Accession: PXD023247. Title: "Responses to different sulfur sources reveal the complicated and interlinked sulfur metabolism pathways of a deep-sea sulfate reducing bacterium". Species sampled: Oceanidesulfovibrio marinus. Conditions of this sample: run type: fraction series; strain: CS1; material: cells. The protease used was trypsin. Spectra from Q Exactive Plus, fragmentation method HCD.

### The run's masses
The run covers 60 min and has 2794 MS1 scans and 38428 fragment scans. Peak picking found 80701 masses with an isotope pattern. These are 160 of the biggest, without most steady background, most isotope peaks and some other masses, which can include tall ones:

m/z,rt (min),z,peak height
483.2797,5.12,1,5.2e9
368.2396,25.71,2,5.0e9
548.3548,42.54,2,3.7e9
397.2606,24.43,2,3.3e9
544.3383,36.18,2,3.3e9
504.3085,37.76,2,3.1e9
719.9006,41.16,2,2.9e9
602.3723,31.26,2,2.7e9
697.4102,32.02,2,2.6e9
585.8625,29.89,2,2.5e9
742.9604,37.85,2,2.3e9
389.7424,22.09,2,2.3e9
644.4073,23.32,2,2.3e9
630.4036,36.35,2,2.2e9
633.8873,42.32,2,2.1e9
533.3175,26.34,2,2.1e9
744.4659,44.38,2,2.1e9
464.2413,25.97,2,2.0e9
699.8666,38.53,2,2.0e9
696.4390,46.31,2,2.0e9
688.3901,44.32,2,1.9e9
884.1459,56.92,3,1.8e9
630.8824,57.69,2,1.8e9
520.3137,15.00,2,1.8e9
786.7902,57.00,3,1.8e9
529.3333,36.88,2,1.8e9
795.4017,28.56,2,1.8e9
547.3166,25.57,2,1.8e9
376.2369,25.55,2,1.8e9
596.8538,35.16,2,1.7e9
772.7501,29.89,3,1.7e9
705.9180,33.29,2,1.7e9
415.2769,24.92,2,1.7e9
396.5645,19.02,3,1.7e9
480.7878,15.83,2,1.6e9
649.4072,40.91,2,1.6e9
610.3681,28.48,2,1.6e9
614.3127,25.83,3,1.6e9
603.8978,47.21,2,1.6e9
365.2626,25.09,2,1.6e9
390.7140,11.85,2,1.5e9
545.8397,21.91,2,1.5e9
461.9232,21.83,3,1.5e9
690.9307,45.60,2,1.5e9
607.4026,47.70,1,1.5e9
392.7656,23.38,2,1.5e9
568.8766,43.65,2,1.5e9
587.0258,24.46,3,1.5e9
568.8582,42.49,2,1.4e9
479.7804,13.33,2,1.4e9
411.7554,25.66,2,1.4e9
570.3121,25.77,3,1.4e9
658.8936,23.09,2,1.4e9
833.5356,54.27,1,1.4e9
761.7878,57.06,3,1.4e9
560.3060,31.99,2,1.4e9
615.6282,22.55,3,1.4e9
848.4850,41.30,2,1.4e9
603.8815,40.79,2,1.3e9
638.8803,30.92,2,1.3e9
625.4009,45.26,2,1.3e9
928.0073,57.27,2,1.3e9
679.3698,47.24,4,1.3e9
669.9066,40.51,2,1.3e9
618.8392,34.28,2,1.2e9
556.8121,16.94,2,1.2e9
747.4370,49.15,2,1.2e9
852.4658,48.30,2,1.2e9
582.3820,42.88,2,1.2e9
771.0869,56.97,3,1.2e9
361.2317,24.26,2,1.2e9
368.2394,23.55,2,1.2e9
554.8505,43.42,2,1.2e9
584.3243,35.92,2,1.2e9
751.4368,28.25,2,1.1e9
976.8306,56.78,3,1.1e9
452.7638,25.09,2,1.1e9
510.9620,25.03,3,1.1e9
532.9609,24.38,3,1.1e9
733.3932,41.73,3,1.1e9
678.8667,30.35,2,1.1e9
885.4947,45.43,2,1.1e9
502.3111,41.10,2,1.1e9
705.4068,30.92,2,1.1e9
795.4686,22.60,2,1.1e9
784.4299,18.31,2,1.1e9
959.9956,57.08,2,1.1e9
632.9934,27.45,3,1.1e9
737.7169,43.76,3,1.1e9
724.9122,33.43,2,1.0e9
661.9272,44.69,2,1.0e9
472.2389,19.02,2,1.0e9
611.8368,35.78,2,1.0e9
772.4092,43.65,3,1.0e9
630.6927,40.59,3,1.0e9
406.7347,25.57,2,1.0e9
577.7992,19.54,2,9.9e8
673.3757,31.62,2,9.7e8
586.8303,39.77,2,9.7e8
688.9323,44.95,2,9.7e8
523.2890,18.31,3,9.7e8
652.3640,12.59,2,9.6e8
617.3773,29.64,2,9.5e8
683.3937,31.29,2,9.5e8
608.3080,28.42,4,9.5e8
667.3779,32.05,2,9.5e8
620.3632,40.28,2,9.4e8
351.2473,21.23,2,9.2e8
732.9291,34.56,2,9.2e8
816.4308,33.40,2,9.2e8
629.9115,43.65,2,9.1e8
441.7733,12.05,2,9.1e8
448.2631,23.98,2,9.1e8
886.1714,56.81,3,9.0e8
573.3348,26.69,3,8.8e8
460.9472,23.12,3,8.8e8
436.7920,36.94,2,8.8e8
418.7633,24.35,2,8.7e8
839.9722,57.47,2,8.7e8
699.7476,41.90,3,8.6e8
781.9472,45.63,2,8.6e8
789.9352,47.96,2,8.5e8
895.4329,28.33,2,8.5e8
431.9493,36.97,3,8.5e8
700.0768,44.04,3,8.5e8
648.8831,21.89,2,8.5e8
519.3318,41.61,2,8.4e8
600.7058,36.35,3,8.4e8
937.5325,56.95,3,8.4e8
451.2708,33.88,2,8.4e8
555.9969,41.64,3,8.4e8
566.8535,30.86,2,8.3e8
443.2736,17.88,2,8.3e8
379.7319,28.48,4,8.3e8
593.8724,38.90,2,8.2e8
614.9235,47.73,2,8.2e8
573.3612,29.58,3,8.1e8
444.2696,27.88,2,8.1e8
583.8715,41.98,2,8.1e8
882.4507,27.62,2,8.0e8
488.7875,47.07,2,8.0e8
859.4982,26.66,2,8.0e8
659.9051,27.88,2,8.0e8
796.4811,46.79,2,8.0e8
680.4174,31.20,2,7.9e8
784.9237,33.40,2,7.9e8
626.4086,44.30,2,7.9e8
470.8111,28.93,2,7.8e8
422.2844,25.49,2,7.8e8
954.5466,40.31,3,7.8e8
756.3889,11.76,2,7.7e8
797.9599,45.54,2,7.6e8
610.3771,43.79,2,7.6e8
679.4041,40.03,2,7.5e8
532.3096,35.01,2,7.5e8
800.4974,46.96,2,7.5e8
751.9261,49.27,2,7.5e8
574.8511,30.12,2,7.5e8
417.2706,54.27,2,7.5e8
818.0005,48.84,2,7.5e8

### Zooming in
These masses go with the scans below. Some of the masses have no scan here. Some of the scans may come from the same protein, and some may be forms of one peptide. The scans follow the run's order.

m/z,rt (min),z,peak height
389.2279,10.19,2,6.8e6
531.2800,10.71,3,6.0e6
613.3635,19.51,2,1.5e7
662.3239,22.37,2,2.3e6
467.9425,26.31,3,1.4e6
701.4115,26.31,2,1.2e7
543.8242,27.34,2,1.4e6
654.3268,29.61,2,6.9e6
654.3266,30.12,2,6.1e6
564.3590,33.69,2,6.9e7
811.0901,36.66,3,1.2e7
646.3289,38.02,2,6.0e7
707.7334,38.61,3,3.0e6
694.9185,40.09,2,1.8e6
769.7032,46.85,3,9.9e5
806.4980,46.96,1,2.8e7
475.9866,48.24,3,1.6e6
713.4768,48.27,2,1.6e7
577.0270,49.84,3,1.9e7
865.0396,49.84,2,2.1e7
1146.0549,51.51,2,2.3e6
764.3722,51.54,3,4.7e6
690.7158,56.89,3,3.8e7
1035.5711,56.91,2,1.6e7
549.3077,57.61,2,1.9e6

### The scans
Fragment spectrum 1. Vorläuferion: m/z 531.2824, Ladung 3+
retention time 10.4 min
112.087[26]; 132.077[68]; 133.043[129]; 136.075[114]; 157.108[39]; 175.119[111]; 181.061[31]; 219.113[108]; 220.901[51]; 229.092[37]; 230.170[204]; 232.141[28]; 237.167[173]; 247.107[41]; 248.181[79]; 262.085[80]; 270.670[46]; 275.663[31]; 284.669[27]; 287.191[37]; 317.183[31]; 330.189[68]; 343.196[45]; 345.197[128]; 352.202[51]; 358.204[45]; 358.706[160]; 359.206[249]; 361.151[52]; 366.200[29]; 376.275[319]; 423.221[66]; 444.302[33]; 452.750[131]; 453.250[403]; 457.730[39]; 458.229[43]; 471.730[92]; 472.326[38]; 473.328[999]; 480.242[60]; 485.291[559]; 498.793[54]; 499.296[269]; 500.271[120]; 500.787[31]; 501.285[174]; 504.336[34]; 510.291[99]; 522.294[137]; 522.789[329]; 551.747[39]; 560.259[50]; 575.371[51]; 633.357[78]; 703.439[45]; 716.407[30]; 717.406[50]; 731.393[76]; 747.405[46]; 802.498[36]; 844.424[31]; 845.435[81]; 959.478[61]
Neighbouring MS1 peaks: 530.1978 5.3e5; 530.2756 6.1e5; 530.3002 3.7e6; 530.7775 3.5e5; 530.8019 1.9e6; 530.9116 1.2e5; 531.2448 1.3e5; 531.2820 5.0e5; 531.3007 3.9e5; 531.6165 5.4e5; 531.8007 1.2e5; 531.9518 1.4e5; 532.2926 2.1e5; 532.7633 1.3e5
Matched peaks: -
Interpretation: unknown

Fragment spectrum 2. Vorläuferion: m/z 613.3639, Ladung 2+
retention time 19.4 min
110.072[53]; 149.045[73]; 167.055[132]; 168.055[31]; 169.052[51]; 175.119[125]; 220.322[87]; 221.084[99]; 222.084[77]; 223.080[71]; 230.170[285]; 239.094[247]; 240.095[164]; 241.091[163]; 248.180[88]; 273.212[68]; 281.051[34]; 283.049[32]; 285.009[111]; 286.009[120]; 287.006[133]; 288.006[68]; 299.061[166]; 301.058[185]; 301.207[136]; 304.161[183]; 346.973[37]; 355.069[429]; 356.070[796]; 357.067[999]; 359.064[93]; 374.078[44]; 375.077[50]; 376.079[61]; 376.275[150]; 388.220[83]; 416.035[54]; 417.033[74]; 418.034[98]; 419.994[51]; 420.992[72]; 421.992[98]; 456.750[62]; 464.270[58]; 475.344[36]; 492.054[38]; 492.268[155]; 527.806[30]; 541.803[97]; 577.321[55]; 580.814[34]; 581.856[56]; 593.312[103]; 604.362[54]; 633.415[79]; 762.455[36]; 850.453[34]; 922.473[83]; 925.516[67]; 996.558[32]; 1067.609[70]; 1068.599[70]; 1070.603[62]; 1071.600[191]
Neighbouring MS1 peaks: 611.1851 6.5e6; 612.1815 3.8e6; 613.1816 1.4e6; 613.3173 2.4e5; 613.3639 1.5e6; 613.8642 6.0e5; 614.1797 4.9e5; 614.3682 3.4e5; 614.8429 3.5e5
Matched peaks:
  230.170 whole tag
  273.212 a1
  301.207 b1
  376.275 y1
  464.270 b2
  475.344 y2
  593.312 b3
  604.362 parent-18(2+)
  633.415 y4
  762.455 y5
  850.453 b6
  925.516 y6
Interpretation: (+229.16)-AYEGTVK(+229.16), very likely

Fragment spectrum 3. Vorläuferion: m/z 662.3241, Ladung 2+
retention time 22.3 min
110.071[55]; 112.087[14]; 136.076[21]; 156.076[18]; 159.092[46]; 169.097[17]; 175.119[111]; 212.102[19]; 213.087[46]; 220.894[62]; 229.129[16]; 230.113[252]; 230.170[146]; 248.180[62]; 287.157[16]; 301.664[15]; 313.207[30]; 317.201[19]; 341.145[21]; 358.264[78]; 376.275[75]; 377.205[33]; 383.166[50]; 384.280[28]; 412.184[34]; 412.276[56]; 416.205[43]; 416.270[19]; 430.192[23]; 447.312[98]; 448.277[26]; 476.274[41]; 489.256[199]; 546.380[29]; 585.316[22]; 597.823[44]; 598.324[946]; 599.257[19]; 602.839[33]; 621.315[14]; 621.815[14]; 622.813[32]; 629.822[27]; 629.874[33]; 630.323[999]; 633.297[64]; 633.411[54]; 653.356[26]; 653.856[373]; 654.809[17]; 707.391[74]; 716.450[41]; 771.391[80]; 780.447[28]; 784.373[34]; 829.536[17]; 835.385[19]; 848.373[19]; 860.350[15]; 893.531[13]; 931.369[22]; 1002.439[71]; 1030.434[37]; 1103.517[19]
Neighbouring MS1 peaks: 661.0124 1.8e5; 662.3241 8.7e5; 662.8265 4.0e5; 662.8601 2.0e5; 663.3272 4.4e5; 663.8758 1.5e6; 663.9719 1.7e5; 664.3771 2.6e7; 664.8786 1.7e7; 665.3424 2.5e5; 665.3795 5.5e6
Matched peaks:
  112.087 immonium R-17
  159.092 immonium W
  175.119 y1
  230.170 whole tag
  377.205 b1
  412.276 b2-64
  448.277 a2
  476.274 b2
  489.256 y3
  630.323 parent-64(2+)
  771.391 b5-64
  784.373 y6-64
  835.385 b5
  848.373 y6
Interpretation: (+229.16)-M(+15.99)VPM(+15.99)DWQR, very likely

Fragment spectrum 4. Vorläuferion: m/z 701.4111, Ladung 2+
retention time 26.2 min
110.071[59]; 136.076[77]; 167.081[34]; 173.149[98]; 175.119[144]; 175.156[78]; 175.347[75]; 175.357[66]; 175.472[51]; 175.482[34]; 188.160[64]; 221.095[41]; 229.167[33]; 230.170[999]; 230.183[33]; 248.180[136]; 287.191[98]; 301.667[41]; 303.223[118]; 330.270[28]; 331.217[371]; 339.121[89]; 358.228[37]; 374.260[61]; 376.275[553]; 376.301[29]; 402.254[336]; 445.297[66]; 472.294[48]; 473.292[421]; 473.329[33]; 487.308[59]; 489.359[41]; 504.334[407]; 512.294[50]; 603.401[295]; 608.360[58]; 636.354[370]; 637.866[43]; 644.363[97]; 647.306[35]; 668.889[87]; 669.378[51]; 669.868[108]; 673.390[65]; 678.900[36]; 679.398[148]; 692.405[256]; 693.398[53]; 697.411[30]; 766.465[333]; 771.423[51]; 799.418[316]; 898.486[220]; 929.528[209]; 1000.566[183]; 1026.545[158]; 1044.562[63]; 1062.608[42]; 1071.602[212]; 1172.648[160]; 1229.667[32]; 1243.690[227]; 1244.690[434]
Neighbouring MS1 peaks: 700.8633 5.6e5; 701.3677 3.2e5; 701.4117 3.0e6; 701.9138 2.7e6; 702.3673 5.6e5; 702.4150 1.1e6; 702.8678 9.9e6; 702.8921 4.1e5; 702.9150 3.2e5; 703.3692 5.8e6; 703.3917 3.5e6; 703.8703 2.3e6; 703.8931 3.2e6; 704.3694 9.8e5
Matched peaks:
  136.076 immonium Y
  230.170 whole tag
  303.223 a1
  331.217 b1
  374.260 a2
  376.275 y1
  402.254 b2
  445.297 a3
  473.292 b3
  487.308 y2-17
  504.334 y2
  603.401 y3
  608.360 a4
  636.354 b4
  692.405 parent-18(2+)
  766.465 y4
  771.423 a5
  799.418 b5
  898.486 b6
  929.528 y5
  1000.566 y6
  1026.545 b7
  1071.602 y7
Interpretation: (+229.16)-TAAYYVQK(+229.16), near certain

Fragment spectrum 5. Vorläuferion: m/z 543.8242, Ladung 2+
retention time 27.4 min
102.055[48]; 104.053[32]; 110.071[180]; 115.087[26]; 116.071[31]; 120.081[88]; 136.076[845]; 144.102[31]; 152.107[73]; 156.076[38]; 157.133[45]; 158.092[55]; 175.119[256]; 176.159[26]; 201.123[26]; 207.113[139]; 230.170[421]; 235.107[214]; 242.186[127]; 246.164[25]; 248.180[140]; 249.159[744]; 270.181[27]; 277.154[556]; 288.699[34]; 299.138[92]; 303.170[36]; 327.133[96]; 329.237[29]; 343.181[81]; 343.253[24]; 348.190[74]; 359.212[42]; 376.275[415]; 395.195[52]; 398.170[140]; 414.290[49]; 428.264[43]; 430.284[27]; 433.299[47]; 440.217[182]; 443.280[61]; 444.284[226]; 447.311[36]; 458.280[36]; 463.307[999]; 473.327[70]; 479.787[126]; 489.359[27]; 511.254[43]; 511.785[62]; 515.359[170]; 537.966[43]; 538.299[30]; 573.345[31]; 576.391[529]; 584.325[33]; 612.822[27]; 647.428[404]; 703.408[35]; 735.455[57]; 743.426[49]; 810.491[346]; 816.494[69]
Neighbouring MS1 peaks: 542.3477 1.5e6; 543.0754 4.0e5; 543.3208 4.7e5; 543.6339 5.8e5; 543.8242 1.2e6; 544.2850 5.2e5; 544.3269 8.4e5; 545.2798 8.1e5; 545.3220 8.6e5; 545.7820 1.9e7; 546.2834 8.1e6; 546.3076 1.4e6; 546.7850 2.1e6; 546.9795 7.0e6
Matched peaks:
  136.076 immonium Y
  201.123 IS internal
  207.113 YA-28 internal
  230.170 whole tag
  235.107 YA internal
  249.159 a2
  277.154 b2
  299.138 YY-28 internal
  327.133 YY internal
  348.190 YAI internal
  376.275 y1
  398.170 YYA internal
  440.217 b3
  463.307 y2
  511.254 b4
  576.391 y3
  647.428 y4
  810.491 y5
Interpretation: IYYAISK(+229.16), very likely

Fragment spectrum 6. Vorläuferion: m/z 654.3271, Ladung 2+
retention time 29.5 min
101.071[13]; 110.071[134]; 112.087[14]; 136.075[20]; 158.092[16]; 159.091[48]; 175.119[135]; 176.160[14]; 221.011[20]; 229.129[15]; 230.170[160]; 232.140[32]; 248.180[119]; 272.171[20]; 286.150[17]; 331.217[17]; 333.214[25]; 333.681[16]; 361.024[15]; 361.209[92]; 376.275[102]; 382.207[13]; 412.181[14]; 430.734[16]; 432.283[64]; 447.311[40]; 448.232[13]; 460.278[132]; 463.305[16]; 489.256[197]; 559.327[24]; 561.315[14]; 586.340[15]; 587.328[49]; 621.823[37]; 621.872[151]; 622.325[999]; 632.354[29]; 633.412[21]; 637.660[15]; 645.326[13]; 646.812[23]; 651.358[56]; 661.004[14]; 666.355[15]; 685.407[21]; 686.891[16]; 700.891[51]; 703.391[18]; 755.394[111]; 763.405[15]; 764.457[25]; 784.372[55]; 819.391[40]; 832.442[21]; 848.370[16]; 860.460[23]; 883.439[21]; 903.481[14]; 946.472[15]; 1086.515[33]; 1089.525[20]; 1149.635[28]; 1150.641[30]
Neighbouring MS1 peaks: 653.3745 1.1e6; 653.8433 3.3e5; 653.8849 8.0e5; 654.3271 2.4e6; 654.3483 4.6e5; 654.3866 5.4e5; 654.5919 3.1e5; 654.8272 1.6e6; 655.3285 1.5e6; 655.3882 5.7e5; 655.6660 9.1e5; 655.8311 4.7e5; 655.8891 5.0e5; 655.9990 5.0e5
Against scan 3, the neutral mass is about 15.99 Da lighter. Recurring here: that scan's y1, y3 and y6. Moved by the same mass: that scan's b1 to 361.209, b2 to 460.278, b5 to 819.391.
Matched peaks:
  101.071 immonium Q
  112.087 immonium R-17
  158.092 y1-17
  159.091 immonium W
  175.119 y1
  230.170 whole tag
  286.150 y2-17
  333.214 a1
  361.209 b1
  432.283 a2
  460.278 b2
  489.256 y3
  622.325 parent-64(2+)
  755.394 b5-64
  784.372 y6-64
  819.391 b5
  848.370 y6
  883.439 y7-64
Interpretation: (+229.16)-MVPM(+15.99)DWQR, very likely

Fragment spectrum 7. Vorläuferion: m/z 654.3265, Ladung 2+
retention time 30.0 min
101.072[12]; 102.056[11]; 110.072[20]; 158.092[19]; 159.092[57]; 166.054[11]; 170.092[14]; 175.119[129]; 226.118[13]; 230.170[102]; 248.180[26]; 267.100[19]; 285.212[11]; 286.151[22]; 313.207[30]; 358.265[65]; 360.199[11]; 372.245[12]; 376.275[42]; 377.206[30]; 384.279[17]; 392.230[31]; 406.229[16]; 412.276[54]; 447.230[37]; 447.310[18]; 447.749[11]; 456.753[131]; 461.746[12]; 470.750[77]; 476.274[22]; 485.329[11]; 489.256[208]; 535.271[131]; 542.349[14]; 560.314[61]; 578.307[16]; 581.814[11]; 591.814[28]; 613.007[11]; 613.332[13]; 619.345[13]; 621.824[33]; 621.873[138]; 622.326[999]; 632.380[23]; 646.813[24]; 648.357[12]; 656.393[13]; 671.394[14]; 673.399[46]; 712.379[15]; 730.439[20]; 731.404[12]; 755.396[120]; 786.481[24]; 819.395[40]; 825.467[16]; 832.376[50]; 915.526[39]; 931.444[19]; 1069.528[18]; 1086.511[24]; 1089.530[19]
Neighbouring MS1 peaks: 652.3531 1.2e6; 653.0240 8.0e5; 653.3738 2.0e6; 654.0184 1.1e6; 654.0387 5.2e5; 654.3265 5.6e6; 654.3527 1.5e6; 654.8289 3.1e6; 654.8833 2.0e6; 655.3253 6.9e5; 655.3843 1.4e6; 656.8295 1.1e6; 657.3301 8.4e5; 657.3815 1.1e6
Same precursor as scan 6. A modification may sit on another residue here, which would move the fragments between the two sites. Recurring here: that scan's b5, y1 and y3.
Matched peaks:
  101.072 immonium Q
  158.092 y1-17
  159.092 immonium W
  175.119 y1
  230.170 whole tag
  286.151 y2-17
  377.206 b1
  412.276 b2-64
  476.274 b2
  489.256 y3
  622.326 parent-64(2+)
  755.396 b5-64
  819.395 b5
  832.376 y6
  931.444 y7
  1069.528 b7-64
Interpretation: (+229.16)-M(+15.99)VPMDWQR, near certain

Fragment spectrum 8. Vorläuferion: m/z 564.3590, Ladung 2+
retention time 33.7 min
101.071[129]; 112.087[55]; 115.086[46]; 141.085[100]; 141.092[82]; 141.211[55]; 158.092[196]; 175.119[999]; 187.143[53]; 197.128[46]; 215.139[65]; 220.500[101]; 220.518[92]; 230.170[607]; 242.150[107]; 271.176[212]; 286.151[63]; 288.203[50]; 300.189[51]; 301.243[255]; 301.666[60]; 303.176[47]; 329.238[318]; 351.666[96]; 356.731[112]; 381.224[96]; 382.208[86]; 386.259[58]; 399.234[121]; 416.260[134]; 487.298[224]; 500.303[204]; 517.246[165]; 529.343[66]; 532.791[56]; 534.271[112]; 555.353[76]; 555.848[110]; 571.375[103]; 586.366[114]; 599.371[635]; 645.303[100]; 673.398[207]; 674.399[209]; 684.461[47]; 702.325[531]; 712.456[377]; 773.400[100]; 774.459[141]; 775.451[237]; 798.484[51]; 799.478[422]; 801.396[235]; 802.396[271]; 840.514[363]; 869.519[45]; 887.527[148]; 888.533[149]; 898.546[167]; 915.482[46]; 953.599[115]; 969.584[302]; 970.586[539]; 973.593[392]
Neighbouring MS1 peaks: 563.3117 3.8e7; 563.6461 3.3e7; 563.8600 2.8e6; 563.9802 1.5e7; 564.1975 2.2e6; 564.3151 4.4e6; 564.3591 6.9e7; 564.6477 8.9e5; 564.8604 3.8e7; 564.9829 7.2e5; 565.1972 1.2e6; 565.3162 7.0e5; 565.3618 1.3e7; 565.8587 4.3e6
Matched peaks:
  101.071 immonium Q
  112.087 immonium R-17
  158.092 y1-17
  175.119 y1
  230.170 whole tag
  242.150 IQ internal
  271.176 y2-17
  288.203 y2
  301.243 a1
  329.238 b1
  386.259 b2
  399.234 y3-17
  416.260 y3
  500.303 b3
  529.343 y4
  555.353 parent-18(2+)
  555.848 parent-17(2+)
  571.375 a4
  599.371 b4
  684.461 a5
  712.456 b5
  799.478 y7
  840.514 b6
  953.599 b7
Interpretation: (+229.16)-VGNVIQLR, near certain

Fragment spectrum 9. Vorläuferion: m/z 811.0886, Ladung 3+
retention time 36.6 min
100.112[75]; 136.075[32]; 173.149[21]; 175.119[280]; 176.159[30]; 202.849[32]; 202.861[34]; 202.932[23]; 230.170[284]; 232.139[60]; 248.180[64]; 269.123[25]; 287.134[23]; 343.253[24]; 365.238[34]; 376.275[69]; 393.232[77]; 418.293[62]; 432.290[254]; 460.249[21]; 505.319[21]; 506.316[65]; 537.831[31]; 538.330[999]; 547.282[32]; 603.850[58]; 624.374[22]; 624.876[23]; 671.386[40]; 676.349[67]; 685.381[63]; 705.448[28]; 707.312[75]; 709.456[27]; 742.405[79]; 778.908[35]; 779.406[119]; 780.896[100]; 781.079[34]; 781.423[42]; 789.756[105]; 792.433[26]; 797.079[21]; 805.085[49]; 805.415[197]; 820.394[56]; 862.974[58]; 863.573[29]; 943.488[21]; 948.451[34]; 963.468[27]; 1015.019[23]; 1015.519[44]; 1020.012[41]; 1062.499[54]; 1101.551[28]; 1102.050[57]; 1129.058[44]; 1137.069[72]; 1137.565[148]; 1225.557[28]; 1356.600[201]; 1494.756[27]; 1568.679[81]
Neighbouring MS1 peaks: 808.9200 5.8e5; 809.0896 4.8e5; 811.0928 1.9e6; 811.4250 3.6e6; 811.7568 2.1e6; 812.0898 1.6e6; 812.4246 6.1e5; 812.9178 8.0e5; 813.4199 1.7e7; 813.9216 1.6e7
Matched peaks:
  136.075 immonium Y
  175.119 y1
  230.170 whole tag
  287.134 y2-17
  365.238 a1
  393.232 b1
  432.290 b3(2+)
  460.249 y4
  506.316 b2
  538.330 b5(2+)
  547.282 y5
  603.850 b6(2+)
  685.381 b7(2+)
  707.312 y6
  742.405 b8(2+)
  805.085 parent-18(3+)
  805.415 parent-17(3+)
  820.394 y7
  862.974 b10(2+)
  863.573 b3
  948.451 y8
  963.468 y14(2+)
  1015.019 b13(2+)
  1015.519 b13(2+) 13C
  1020.012 y15(2+)
  1062.499 y9
  1225.557 y10
  1356.600 y11
  1568.679 y13
Interpretation: (+229.16)-YLK(+229.16)PDMYNQLC(+57.02)SGVER, near certain

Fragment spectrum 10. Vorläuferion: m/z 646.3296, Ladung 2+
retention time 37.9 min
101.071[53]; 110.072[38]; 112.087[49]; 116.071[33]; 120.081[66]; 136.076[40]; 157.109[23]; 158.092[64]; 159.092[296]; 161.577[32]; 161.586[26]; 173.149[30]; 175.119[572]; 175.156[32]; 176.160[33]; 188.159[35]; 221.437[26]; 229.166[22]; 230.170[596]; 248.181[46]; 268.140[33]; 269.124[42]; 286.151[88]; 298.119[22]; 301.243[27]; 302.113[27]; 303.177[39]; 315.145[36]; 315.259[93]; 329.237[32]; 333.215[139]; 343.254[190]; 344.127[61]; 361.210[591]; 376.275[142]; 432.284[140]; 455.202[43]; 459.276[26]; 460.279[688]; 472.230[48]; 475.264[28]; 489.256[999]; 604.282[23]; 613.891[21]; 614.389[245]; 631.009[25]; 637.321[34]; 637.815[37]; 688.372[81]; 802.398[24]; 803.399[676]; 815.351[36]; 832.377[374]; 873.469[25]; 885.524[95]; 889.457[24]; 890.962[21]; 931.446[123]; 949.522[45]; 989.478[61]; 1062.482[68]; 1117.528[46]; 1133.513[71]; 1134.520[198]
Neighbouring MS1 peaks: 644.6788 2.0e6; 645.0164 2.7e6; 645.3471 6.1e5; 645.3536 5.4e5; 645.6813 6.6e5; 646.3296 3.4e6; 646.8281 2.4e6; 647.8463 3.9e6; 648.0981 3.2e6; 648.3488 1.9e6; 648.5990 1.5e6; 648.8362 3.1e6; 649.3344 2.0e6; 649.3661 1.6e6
Relative to scan 7, the neutral mass is about 15.99 Da lighter. Recurring here: scan 7's y1, y3, y6 and y7. Moved by the same mass: that scan's b1 to 361.210, b2 to 460.279, b5 to 803.399.
Matched peaks:
  101.071 immonium Q
  112.087 immonium R-17
  157.109 y1-18
  158.092 y1-17
  159.092 immonium W
  175.119 y1
  230.170 whole tag
  286.151 y2-17
  302.113 DW internal
  303.177 y2
  315.145 WQ internal
  333.215 a1
  344.127 PMD internal
  361.210 b1
  432.284 a2
  460.279 b2
  472.230 y3-17
  489.256 y3
  604.282 y4
  637.321 parent-18(2+)
  637.815 parent-17(2+)
  688.372 b4
  803.399 b5
  815.351 y6-17
  832.377 y6
  931.446 y7
  989.478 b6
  1117.528 b7
Interpretation: (+229.16)-MVPMDWQR, near certain

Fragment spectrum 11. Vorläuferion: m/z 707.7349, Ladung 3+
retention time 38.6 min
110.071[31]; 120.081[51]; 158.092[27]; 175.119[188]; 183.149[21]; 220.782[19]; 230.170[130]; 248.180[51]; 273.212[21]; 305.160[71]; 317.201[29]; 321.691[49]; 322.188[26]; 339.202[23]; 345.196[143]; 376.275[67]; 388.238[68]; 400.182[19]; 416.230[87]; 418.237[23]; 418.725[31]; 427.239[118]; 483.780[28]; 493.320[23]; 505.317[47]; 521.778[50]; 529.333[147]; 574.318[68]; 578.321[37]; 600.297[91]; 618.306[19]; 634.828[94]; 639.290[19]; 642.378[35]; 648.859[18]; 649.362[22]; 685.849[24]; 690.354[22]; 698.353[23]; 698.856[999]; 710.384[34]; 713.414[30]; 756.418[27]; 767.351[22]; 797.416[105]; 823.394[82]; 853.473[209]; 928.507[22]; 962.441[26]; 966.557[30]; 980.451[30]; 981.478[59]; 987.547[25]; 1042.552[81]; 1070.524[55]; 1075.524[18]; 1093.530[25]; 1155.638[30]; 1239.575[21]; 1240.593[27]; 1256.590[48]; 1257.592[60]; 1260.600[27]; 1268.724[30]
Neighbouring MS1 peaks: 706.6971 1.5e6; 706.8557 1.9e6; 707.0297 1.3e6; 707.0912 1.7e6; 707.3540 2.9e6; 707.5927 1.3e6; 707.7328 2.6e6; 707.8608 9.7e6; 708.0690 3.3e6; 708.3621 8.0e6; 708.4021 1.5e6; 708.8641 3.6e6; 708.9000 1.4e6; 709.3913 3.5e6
Matched peaks:
  110.071 immonium H
  230.170 whole tag
  321.691 y3(2+)
  376.275 y1
  400.182 PSSQ internal
  418.237 y5-18(2+)
  418.725 y5-17(2+)
  427.239 y5(2+)
  483.780 y6(2+)
  505.317 y2
  529.333 b2
  642.378 y3
  713.414 b4
  756.418 y4
  853.473 y5
  928.507 b6
  966.557 y6
  1042.552 b7
  1155.638 b8
  1268.724 b9
Interpretation: (+229.16)-WIPSSQNILPNHEK(+229.16), near certain

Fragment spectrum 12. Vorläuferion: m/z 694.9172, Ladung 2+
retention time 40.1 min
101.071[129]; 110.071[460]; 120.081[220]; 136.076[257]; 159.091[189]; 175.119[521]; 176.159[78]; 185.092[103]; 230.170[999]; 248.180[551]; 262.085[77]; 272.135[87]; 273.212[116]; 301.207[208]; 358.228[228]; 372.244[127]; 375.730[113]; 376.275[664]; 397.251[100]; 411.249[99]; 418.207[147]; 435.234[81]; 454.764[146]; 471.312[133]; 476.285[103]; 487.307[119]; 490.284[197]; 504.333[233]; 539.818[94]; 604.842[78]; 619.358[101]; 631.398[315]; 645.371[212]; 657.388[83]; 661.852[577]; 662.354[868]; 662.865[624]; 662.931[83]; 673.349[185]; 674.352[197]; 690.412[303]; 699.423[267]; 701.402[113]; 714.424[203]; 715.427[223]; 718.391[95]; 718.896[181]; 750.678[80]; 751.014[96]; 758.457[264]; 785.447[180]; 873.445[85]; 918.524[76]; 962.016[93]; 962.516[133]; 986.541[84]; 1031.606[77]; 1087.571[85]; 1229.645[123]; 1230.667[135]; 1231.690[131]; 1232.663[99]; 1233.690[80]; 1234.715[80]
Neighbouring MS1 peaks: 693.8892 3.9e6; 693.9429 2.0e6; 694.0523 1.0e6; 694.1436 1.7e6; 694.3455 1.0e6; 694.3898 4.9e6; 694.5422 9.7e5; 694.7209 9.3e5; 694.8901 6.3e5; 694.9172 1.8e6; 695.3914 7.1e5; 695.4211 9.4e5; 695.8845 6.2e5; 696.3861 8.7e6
Matched peaks:
  101.071 immonium Q
  159.091 immonium W
  230.170 whole tag
  358.228 b1
  376.275 y1
  471.312 b2
  487.307 y2-17
  504.333 y2
  690.412 y3
  699.423 b4
  918.524 y5
  1031.606 y6
Interpretation: (+229.16)-QILDWQK(+229.16), near certain

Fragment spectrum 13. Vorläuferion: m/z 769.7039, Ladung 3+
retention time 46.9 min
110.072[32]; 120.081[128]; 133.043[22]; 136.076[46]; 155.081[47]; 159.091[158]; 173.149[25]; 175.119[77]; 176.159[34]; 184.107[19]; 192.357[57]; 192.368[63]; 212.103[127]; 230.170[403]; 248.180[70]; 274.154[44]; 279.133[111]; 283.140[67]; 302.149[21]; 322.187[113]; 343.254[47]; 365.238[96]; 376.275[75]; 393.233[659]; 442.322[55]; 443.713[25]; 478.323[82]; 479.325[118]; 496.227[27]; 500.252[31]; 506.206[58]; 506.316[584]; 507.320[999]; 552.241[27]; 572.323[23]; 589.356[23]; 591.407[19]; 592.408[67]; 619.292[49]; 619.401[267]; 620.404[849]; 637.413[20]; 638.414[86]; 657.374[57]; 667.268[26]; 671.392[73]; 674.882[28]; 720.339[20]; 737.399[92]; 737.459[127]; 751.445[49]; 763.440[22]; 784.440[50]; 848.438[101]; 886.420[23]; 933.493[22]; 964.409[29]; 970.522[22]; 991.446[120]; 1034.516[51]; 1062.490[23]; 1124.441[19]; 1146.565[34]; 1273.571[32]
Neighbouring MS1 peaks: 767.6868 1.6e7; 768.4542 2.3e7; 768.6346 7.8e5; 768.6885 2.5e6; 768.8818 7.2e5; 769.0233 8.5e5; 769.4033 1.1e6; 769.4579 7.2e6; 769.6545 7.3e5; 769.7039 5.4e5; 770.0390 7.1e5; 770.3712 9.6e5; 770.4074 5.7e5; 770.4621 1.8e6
Matched peaks:
  120.081 immonium F
  159.091 immonium W
  175.119 y1
  230.170 whole tag
  322.187 y2
  343.254 b1
  442.322 b2
  496.227 y8(2+)
  552.241 y4
  589.356 b3
  667.268 y5
  784.440 b6-64
  848.438 b6
  970.522 b7-64
  991.446 y8
  1034.516 b7
  1062.490 y9
  1273.571 y11
Interpretation: (+229.16)-LVM(+15.99)GSDWPNAPNLDDDFR, very likely

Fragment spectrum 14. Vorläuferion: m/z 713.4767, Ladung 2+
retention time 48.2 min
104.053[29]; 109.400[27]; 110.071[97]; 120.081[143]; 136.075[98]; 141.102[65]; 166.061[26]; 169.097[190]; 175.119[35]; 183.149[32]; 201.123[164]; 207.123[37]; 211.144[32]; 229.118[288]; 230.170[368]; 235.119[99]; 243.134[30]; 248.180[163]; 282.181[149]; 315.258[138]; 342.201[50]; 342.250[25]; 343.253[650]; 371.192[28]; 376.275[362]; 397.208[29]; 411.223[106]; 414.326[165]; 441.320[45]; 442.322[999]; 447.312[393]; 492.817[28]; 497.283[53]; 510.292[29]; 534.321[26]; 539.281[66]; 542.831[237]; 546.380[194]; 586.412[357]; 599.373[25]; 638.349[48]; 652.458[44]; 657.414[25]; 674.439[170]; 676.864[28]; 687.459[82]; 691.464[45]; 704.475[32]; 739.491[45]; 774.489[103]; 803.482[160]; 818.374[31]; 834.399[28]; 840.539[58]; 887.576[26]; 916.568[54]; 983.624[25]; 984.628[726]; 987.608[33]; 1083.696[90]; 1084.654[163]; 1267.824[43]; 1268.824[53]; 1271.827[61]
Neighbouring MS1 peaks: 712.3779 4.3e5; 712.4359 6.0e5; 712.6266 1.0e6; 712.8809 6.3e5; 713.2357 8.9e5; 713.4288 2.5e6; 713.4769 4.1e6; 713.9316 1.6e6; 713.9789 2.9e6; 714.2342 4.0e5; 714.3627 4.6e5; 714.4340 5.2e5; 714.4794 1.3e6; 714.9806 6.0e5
Matched peaks:
  183.149 PL-28 internal
  201.123 LS internal
  211.144 PL internal
  230.170 whole tag
  315.258 a1
  343.253 b1
  376.275 y1
  414.326 a2
  442.322 b2
  492.817 y7(2+)
  586.412 y3
  652.458 b4
  687.459 y4
  704.475 parent-18(2+)
  739.491 b5
  774.489 y5
  840.539 b6
  887.576 y6
  984.628 y7
  1083.696 y8
Interpretation: (+229.16)-LVPLSTPLK(+229.16), near certain

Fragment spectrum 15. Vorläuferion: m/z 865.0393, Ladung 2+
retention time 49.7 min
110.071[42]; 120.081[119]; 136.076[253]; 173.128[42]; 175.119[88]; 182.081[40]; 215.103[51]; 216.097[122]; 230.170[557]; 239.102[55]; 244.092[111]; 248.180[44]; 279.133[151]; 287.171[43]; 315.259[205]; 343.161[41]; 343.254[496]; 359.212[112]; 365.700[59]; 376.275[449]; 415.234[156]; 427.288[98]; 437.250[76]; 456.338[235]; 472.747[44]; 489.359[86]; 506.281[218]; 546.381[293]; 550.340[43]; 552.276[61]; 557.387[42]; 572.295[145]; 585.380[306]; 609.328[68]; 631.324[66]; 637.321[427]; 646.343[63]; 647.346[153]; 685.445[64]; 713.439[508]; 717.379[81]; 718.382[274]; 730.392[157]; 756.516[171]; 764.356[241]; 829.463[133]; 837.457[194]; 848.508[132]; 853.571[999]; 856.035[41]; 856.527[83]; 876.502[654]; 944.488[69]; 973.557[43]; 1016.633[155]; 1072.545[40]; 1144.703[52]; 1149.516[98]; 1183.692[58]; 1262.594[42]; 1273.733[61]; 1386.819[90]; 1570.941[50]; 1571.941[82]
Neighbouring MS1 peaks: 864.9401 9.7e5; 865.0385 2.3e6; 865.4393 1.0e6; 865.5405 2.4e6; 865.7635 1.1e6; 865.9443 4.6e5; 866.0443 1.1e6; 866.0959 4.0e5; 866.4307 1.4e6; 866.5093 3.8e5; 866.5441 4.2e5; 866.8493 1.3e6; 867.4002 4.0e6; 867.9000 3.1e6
Matched peaks:
  136.076 immonium Y
  230.170 whole tag
  315.259 a1
  343.254 b1
  376.275 y1
  427.288 y6(2+)
  456.338 b2
  489.359 y2
  546.381 y3
  557.387 a3
  585.380 b3
  685.445 a4
  713.439 b4
  756.516 y5
  848.508 a5
  853.571 y6
  856.035 parent-18(2+)
  856.527 parent-17(2+)
  876.502 b5
  973.557 b6
  1016.633 y7
  1183.692 b8
  1273.733 y9
  1386.819 y10
Interpretation: (+229.16)-ILEQYPPIGIK(+229.16), near certain

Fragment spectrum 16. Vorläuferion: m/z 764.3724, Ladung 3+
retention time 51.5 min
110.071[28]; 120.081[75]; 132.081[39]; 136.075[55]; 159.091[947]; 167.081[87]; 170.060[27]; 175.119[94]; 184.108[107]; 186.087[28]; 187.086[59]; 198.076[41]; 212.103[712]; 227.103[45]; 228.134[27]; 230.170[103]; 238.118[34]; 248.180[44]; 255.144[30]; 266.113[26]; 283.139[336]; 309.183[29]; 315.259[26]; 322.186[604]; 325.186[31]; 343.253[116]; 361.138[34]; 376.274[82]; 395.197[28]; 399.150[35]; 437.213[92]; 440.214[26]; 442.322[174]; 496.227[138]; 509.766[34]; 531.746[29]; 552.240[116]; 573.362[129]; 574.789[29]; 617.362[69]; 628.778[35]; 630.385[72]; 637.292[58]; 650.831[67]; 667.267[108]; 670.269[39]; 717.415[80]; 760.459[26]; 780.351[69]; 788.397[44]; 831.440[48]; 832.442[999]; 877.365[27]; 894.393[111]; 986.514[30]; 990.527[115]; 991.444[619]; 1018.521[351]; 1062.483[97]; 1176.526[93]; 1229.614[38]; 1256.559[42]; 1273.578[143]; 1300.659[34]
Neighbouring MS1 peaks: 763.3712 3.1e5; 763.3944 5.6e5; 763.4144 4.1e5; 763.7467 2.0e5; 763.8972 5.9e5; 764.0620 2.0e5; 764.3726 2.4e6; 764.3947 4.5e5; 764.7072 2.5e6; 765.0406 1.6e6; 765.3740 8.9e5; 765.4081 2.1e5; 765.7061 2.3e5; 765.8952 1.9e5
Relative to scan 13, the neutral mass is about 15.99 Da lighter. The peaks in common include that scan's y1, y2, y4, y5, y8, y8(2+), y9 and y11. Moved by the same mass: that scan's b3 to 573.362, b6 to 832.442, b7 to 1018.521.
Matched peaks:
  120.081 immonium F
  159.091 immonium W
  175.119 y1
  184.108 PN-28 internal
  186.087 NA internal
  212.103 PN internal
  228.134 NL internal
  230.170 whole tag
  283.139 PNA internal
  315.259 a1
  322.186 y2
  325.186 PNL internal
  343.253 b1
  437.213 y3
  440.214 PNLD internal
  442.322 b2
  496.227 y8(2+)
  531.746 y9(2+)
  552.240 y4
  573.362 b3
  628.778 y11-17(2+)
  630.385 b4
  637.292 y11(2+)
  667.267 y5
  670.269 PNLDDD internal
  717.415 b5
  780.351 y6
  832.442 b6
  877.365 y7-17
  894.393 y7
  990.527 a7
  991.444 y8
  1018.521 b7
  1062.483 y9
  1176.526 y10
  1229.614 b9
  1256.559 y11-17
  1273.578 y11
  1300.659 b10
Interpretation: (+229.16)-LVMGSDWPNAPNLDDDFR, near certain

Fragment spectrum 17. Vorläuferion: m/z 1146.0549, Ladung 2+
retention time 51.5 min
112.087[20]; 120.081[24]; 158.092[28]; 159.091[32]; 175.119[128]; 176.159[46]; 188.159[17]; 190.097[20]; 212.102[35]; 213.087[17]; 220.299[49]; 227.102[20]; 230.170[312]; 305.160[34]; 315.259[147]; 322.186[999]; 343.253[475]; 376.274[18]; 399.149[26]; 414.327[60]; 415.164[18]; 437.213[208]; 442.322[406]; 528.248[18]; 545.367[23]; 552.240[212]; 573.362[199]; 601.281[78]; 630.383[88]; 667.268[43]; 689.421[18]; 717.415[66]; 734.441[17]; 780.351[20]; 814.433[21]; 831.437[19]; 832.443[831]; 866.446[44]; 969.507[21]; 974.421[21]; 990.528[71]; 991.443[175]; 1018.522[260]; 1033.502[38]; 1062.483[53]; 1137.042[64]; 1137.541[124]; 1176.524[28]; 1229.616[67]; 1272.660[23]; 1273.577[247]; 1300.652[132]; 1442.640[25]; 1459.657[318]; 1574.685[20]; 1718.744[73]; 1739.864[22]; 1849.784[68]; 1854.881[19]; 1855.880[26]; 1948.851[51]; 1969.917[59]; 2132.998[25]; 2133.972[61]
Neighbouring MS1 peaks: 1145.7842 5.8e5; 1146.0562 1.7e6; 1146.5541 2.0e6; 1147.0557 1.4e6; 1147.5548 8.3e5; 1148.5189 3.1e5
The same neutral mass as scan 16, in a different charge state and at about the same time. Shared peaks include that scan's y3, y4, y5, y6, y8, y9, y10 and y11.
Matched peaks:
  112.087 immonium R-17
  120.081 immonium F
  158.092 y1-17
  159.091 immonium W
  175.119 y1
  212.102 PN internal
  230.170 whole tag
  305.160 y2-17
  315.259 a1
  322.186 y2
  343.253 b1
  414.327 a2
  437.213 y3
  442.322 b2
  545.367 a3
  552.240 y4
  573.362 b3
  630.383 b4
  667.268 y5
  689.421 a5
  717.415 b5
  780.351 y6
  814.433 b6-18
  832.443 b6
  974.421 y8-17
  990.528 a7
  991.443 y8
  1018.522 b7
  1062.483 y9
  1137.042 parent-18(2+)
  1137.541 parent-17(2+)
  1176.524 y10
  1229.616 b9
  1272.660 a10
  1273.577 y11
  1300.652 b10
  1442.640 y12-17
  1459.657 y12
  1574.685 y13
  1718.744 y15
  1739.864 b14
  1849.784 y16
  1854.881 b15
  1855.880 b15 13C
  1948.851 y17
  1969.917 b16
Interpretation: (+229.16)-LVMGSDWPNAPNLDDDFR, near certain

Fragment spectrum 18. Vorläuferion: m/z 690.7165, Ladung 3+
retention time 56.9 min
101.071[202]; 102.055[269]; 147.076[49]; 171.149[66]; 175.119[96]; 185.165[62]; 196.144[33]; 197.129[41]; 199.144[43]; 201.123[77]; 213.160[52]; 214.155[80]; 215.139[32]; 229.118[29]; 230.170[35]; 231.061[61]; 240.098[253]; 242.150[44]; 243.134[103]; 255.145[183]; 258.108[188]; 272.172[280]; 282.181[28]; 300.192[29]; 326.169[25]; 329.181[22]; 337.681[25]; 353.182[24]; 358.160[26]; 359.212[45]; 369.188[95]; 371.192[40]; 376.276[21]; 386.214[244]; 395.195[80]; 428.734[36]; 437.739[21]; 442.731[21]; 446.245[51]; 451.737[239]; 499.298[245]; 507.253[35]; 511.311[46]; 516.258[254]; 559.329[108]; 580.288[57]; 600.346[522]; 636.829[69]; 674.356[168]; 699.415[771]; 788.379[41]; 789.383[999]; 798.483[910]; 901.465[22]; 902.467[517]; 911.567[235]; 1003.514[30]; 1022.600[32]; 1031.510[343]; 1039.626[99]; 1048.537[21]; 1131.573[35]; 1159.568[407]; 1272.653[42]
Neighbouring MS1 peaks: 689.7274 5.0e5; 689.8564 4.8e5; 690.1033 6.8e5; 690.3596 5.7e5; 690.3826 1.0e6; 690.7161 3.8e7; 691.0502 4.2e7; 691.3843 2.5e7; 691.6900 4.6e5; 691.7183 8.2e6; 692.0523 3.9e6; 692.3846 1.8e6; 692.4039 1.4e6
Matched peaks:
  101.071 immonium Q
  102.055 immonium E
  171.149 VV-28 internal
  175.119 y1
  185.165 IV-28 internal
  197.129 TL-18 internal
  199.144 VV internal
  201.123 SL internal
  213.160 IV internal
  214.155 QI-28 internal
  215.139 TL internal
  229.118 LD internal
  230.170 whole tag
  231.061 DD internal
  240.098 EQ-18 internal
  242.150 QI internal
  243.134 LE internal
  255.145 y2-17
  258.108 EQ internal
  272.172 y2
  282.181 VVT-18 internal
  300.192 VVT internal
  329.181 TLN internal
  353.182 LEQ-18 internal
  358.160 DLE internal
  359.212 b1
  369.188 y3-17
  371.192 LEQ internal
  386.214 y3
  446.245 b2
  499.298 y4
  511.311 y9-18(2+)
  559.329 b3
  600.346 y5
  674.356 b4
  699.415 y6
  789.383 b5
  798.483 y7
  902.467 b6
  911.567 y8
  1003.514 a7
  1022.600 y9-17
  1031.510 b7
  1039.626 y9
  1131.573 a8
  1159.568 b8
  1272.653 b9
Interpretation: (+229.16)-ESLDDLEQIVVTLNPR, near certain

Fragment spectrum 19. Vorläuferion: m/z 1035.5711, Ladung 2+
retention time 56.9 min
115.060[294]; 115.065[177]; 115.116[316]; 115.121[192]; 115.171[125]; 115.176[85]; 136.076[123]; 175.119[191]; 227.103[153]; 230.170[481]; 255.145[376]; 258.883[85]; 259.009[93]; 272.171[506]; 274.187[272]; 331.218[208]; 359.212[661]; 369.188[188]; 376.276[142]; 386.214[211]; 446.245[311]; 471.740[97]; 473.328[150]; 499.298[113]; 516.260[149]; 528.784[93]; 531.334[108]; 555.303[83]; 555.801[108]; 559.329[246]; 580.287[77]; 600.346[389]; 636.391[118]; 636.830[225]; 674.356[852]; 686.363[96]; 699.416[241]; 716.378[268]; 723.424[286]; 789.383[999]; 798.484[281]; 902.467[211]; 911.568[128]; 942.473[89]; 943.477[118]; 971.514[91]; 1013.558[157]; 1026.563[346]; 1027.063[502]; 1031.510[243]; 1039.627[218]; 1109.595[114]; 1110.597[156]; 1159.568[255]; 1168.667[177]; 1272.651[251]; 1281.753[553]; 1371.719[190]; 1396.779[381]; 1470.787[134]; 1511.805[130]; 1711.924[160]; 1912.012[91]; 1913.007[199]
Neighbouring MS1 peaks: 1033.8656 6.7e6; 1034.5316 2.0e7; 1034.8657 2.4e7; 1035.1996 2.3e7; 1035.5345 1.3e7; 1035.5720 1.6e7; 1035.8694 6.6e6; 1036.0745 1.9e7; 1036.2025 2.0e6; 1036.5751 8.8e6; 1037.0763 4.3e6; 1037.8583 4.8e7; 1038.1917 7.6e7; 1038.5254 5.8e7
Same neutral mass as scan 18, at another charge and at about the same time. Recurring here: scan 18's y2, y3, y4, y5, y6, y7, y8 and y9.
Matched peaks:
  175.119 y1
  230.170 whole tag
  255.145 y2-17
  272.171 y2
  331.218 a1
  359.212 b1
  369.188 y3-17
  386.214 y3
  446.245 b2
  499.298 y4
  531.334 a3
  559.329 b3
  600.346 y5
  674.356 b4
  699.416 y6
  789.383 b5
  798.484 y7
  902.467 b6
  911.568 y8
  1026.563 parent-18(2+)
  1027.063 parent-17(2+)
  1031.510 b7
  1039.627 y9
  1159.568 b8
  1168.667 y10
  1272.651 b9
  1281.753 y11
  1371.719 b10
  1396.779 y12
  1470.787 b11
  1511.805 y13
  1711.924 y15
Interpretation: (+229.16)-ESLDDLEQIVVTLNPR, near certain

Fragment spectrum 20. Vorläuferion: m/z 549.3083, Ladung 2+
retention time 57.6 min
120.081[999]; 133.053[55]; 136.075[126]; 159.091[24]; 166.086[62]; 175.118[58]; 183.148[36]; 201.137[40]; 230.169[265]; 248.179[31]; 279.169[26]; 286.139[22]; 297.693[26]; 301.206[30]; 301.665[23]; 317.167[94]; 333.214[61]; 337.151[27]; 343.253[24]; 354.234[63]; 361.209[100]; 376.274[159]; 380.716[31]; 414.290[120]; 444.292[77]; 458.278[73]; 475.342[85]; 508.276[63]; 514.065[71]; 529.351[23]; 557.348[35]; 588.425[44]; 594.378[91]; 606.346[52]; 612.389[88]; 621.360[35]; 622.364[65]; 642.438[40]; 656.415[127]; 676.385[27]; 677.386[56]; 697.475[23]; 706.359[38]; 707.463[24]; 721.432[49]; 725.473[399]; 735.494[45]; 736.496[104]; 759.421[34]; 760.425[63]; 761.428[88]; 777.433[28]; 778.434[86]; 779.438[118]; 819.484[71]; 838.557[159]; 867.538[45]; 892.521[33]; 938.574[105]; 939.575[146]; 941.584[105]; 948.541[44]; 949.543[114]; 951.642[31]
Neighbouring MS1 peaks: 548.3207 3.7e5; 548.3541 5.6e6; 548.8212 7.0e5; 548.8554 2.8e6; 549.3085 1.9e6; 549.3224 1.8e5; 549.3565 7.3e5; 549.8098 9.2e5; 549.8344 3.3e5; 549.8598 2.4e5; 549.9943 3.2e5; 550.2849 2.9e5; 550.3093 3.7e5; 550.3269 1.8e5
Matched peaks: -
Interpretation: unknown

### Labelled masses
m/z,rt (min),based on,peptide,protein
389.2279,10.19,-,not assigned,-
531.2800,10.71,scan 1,not assigned,-
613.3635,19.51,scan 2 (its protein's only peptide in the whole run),(+229.16)-AYEGTVK(+229.16),Cold-shock protein (A0A6P1ZIP8) (rests on one peptide)
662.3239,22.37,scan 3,(+229.16)-M(+15.99)VPM(+15.99)DWQR,Cytidine deaminase (A0A6P1ZG99)
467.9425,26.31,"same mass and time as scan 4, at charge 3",(+229.16)-TAAYYVQK(+229.16),Cytidine deaminase (A0A6P1ZG99)
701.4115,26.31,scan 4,(+229.16)-TAAYYVQK(+229.16),Cytidine deaminase (A0A6P1ZG99)
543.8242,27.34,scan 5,IYYAISK(+229.16),Cytidine deaminase (A0A6P1ZG99)
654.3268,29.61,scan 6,(+229.16)-MVPM(+15.99)DWQR,Cytidine deaminase (A0A6P1ZG99)
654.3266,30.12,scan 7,(+229.16)-M(+15.99)VPMDWQR,Cytidine deaminase (A0A6P1ZG99)
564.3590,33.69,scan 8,(+229.16)-VGNVIQLR,Cytidine deaminase (A0A6P1ZG99)
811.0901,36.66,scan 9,(+229.16)-YLK(+229.16)PDMYNQLC(+57.02)SGVER,"Bifunctional (P)ppGpp synthetase/guanosine-3',5'-bis(Diphosphate) 3'-pyrophosphohydrolase (A0A6P1ZEZ1)"
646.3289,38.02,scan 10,(+229.16)-MVPMDWQR,Cytidine deaminase (A0A6P1ZG99)
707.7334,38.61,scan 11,(+229.16)-WIPSSQNILPNHEK(+229.16),Amidohydrolase-related domain-containing protein (A0ABX6NGX8)
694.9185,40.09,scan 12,(+229.16)-QILDWQK(+229.16),"Bifunctional (P)ppGpp synthetase/guanosine-3',5'-bis(Diphosphate) 3'-pyrophosphohydrolase (A0A6P1ZEZ1)"
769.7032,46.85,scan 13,(+229.16)-LVM(+15.99)GSDWPNAPNLDDDFR,Amidohydrolase-related domain-containing protein (A0ABX6NGX8)
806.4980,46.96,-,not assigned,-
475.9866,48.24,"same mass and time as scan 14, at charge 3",(+229.16)-LVPLSTPLK(+229.16),"Bifunctional (P)ppGpp synthetase/guanosine-3',5'-bis(Diphosphate) 3'-pyrophosphohydrolase (A0A6P1ZEZ1)"
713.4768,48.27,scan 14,(+229.16)-LVPLSTPLK(+229.16),"Bifunctional (P)ppGpp synthetase/guanosine-3',5'-bis(Diphosphate) 3'-pyrophosphohydrolase (A0A6P1ZEZ1)"
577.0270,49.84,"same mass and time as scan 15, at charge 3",(+229.16)-ILEQYPPIGIK(+229.16),Cyclic nucleotide-binding domain-containing protein (A0A6P1ZPJ3)
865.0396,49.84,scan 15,(+229.16)-ILEQYPPIGIK(+229.16),Cyclic nucleotide-binding domain-containing protein (A0A6P1ZPJ3)
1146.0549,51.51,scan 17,(+229.16)-LVMGSDWPNAPNLDDDFR,Amidohydrolase-related domain-containing protein (A0ABX6NGX8)
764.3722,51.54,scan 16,(+229.16)-LVMGSDWPNAPNLDDDFR,Amidohydrolase-related domain-containing protein (A0ABX6NGX8)
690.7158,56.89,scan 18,(+229.16)-ESLDDLEQIVVTLNPR,Cyclic nucleotide-binding domain-containing protein (A0A6P1ZPJ3)
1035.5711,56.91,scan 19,(+229.16)-ESLDDLEQIVVTLNPR,Cyclic nucleotide-binding domain-containing protein (A0A6P1ZPJ3)
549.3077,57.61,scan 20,not assigned,-

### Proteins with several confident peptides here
- Scans 3, 4, 5, 6, 7, 8 and 10: 4 peptides of Cytidine deaminase (DQK91_14575, A0A6P1ZG99). These scans cover residues 76-83, 131-138, 189-196 and 214-220 of its 391 residues.
- Scans 9, 12 and 14: 3 peptides of Bifunctional (P)ppGpp synthetase/guanosine-3',5'-bis(Diphosphate) 3'-pyrophosphohydrolase (DQK91_13340, A0A6P1ZEZ1). These scans cover residues 189-204, 360-366 and 429-437 of its 737 residues.
- Scans 11, 13, 16 and 17: 2 peptides of Amidohydrolase-related domain-containing protein (E8L03_11535, A0ABX6NGX8). These scans cover residues 136-149 and 265-282 of its 345 residues.
- Scans 15, 18 and 19: 2 peptides of Cyclic nucleotide-binding domain-containing protein (DQK91_00390, A0A6P1ZPJ3). These scans cover residues 66-81 and 118-128 of its 153 residues.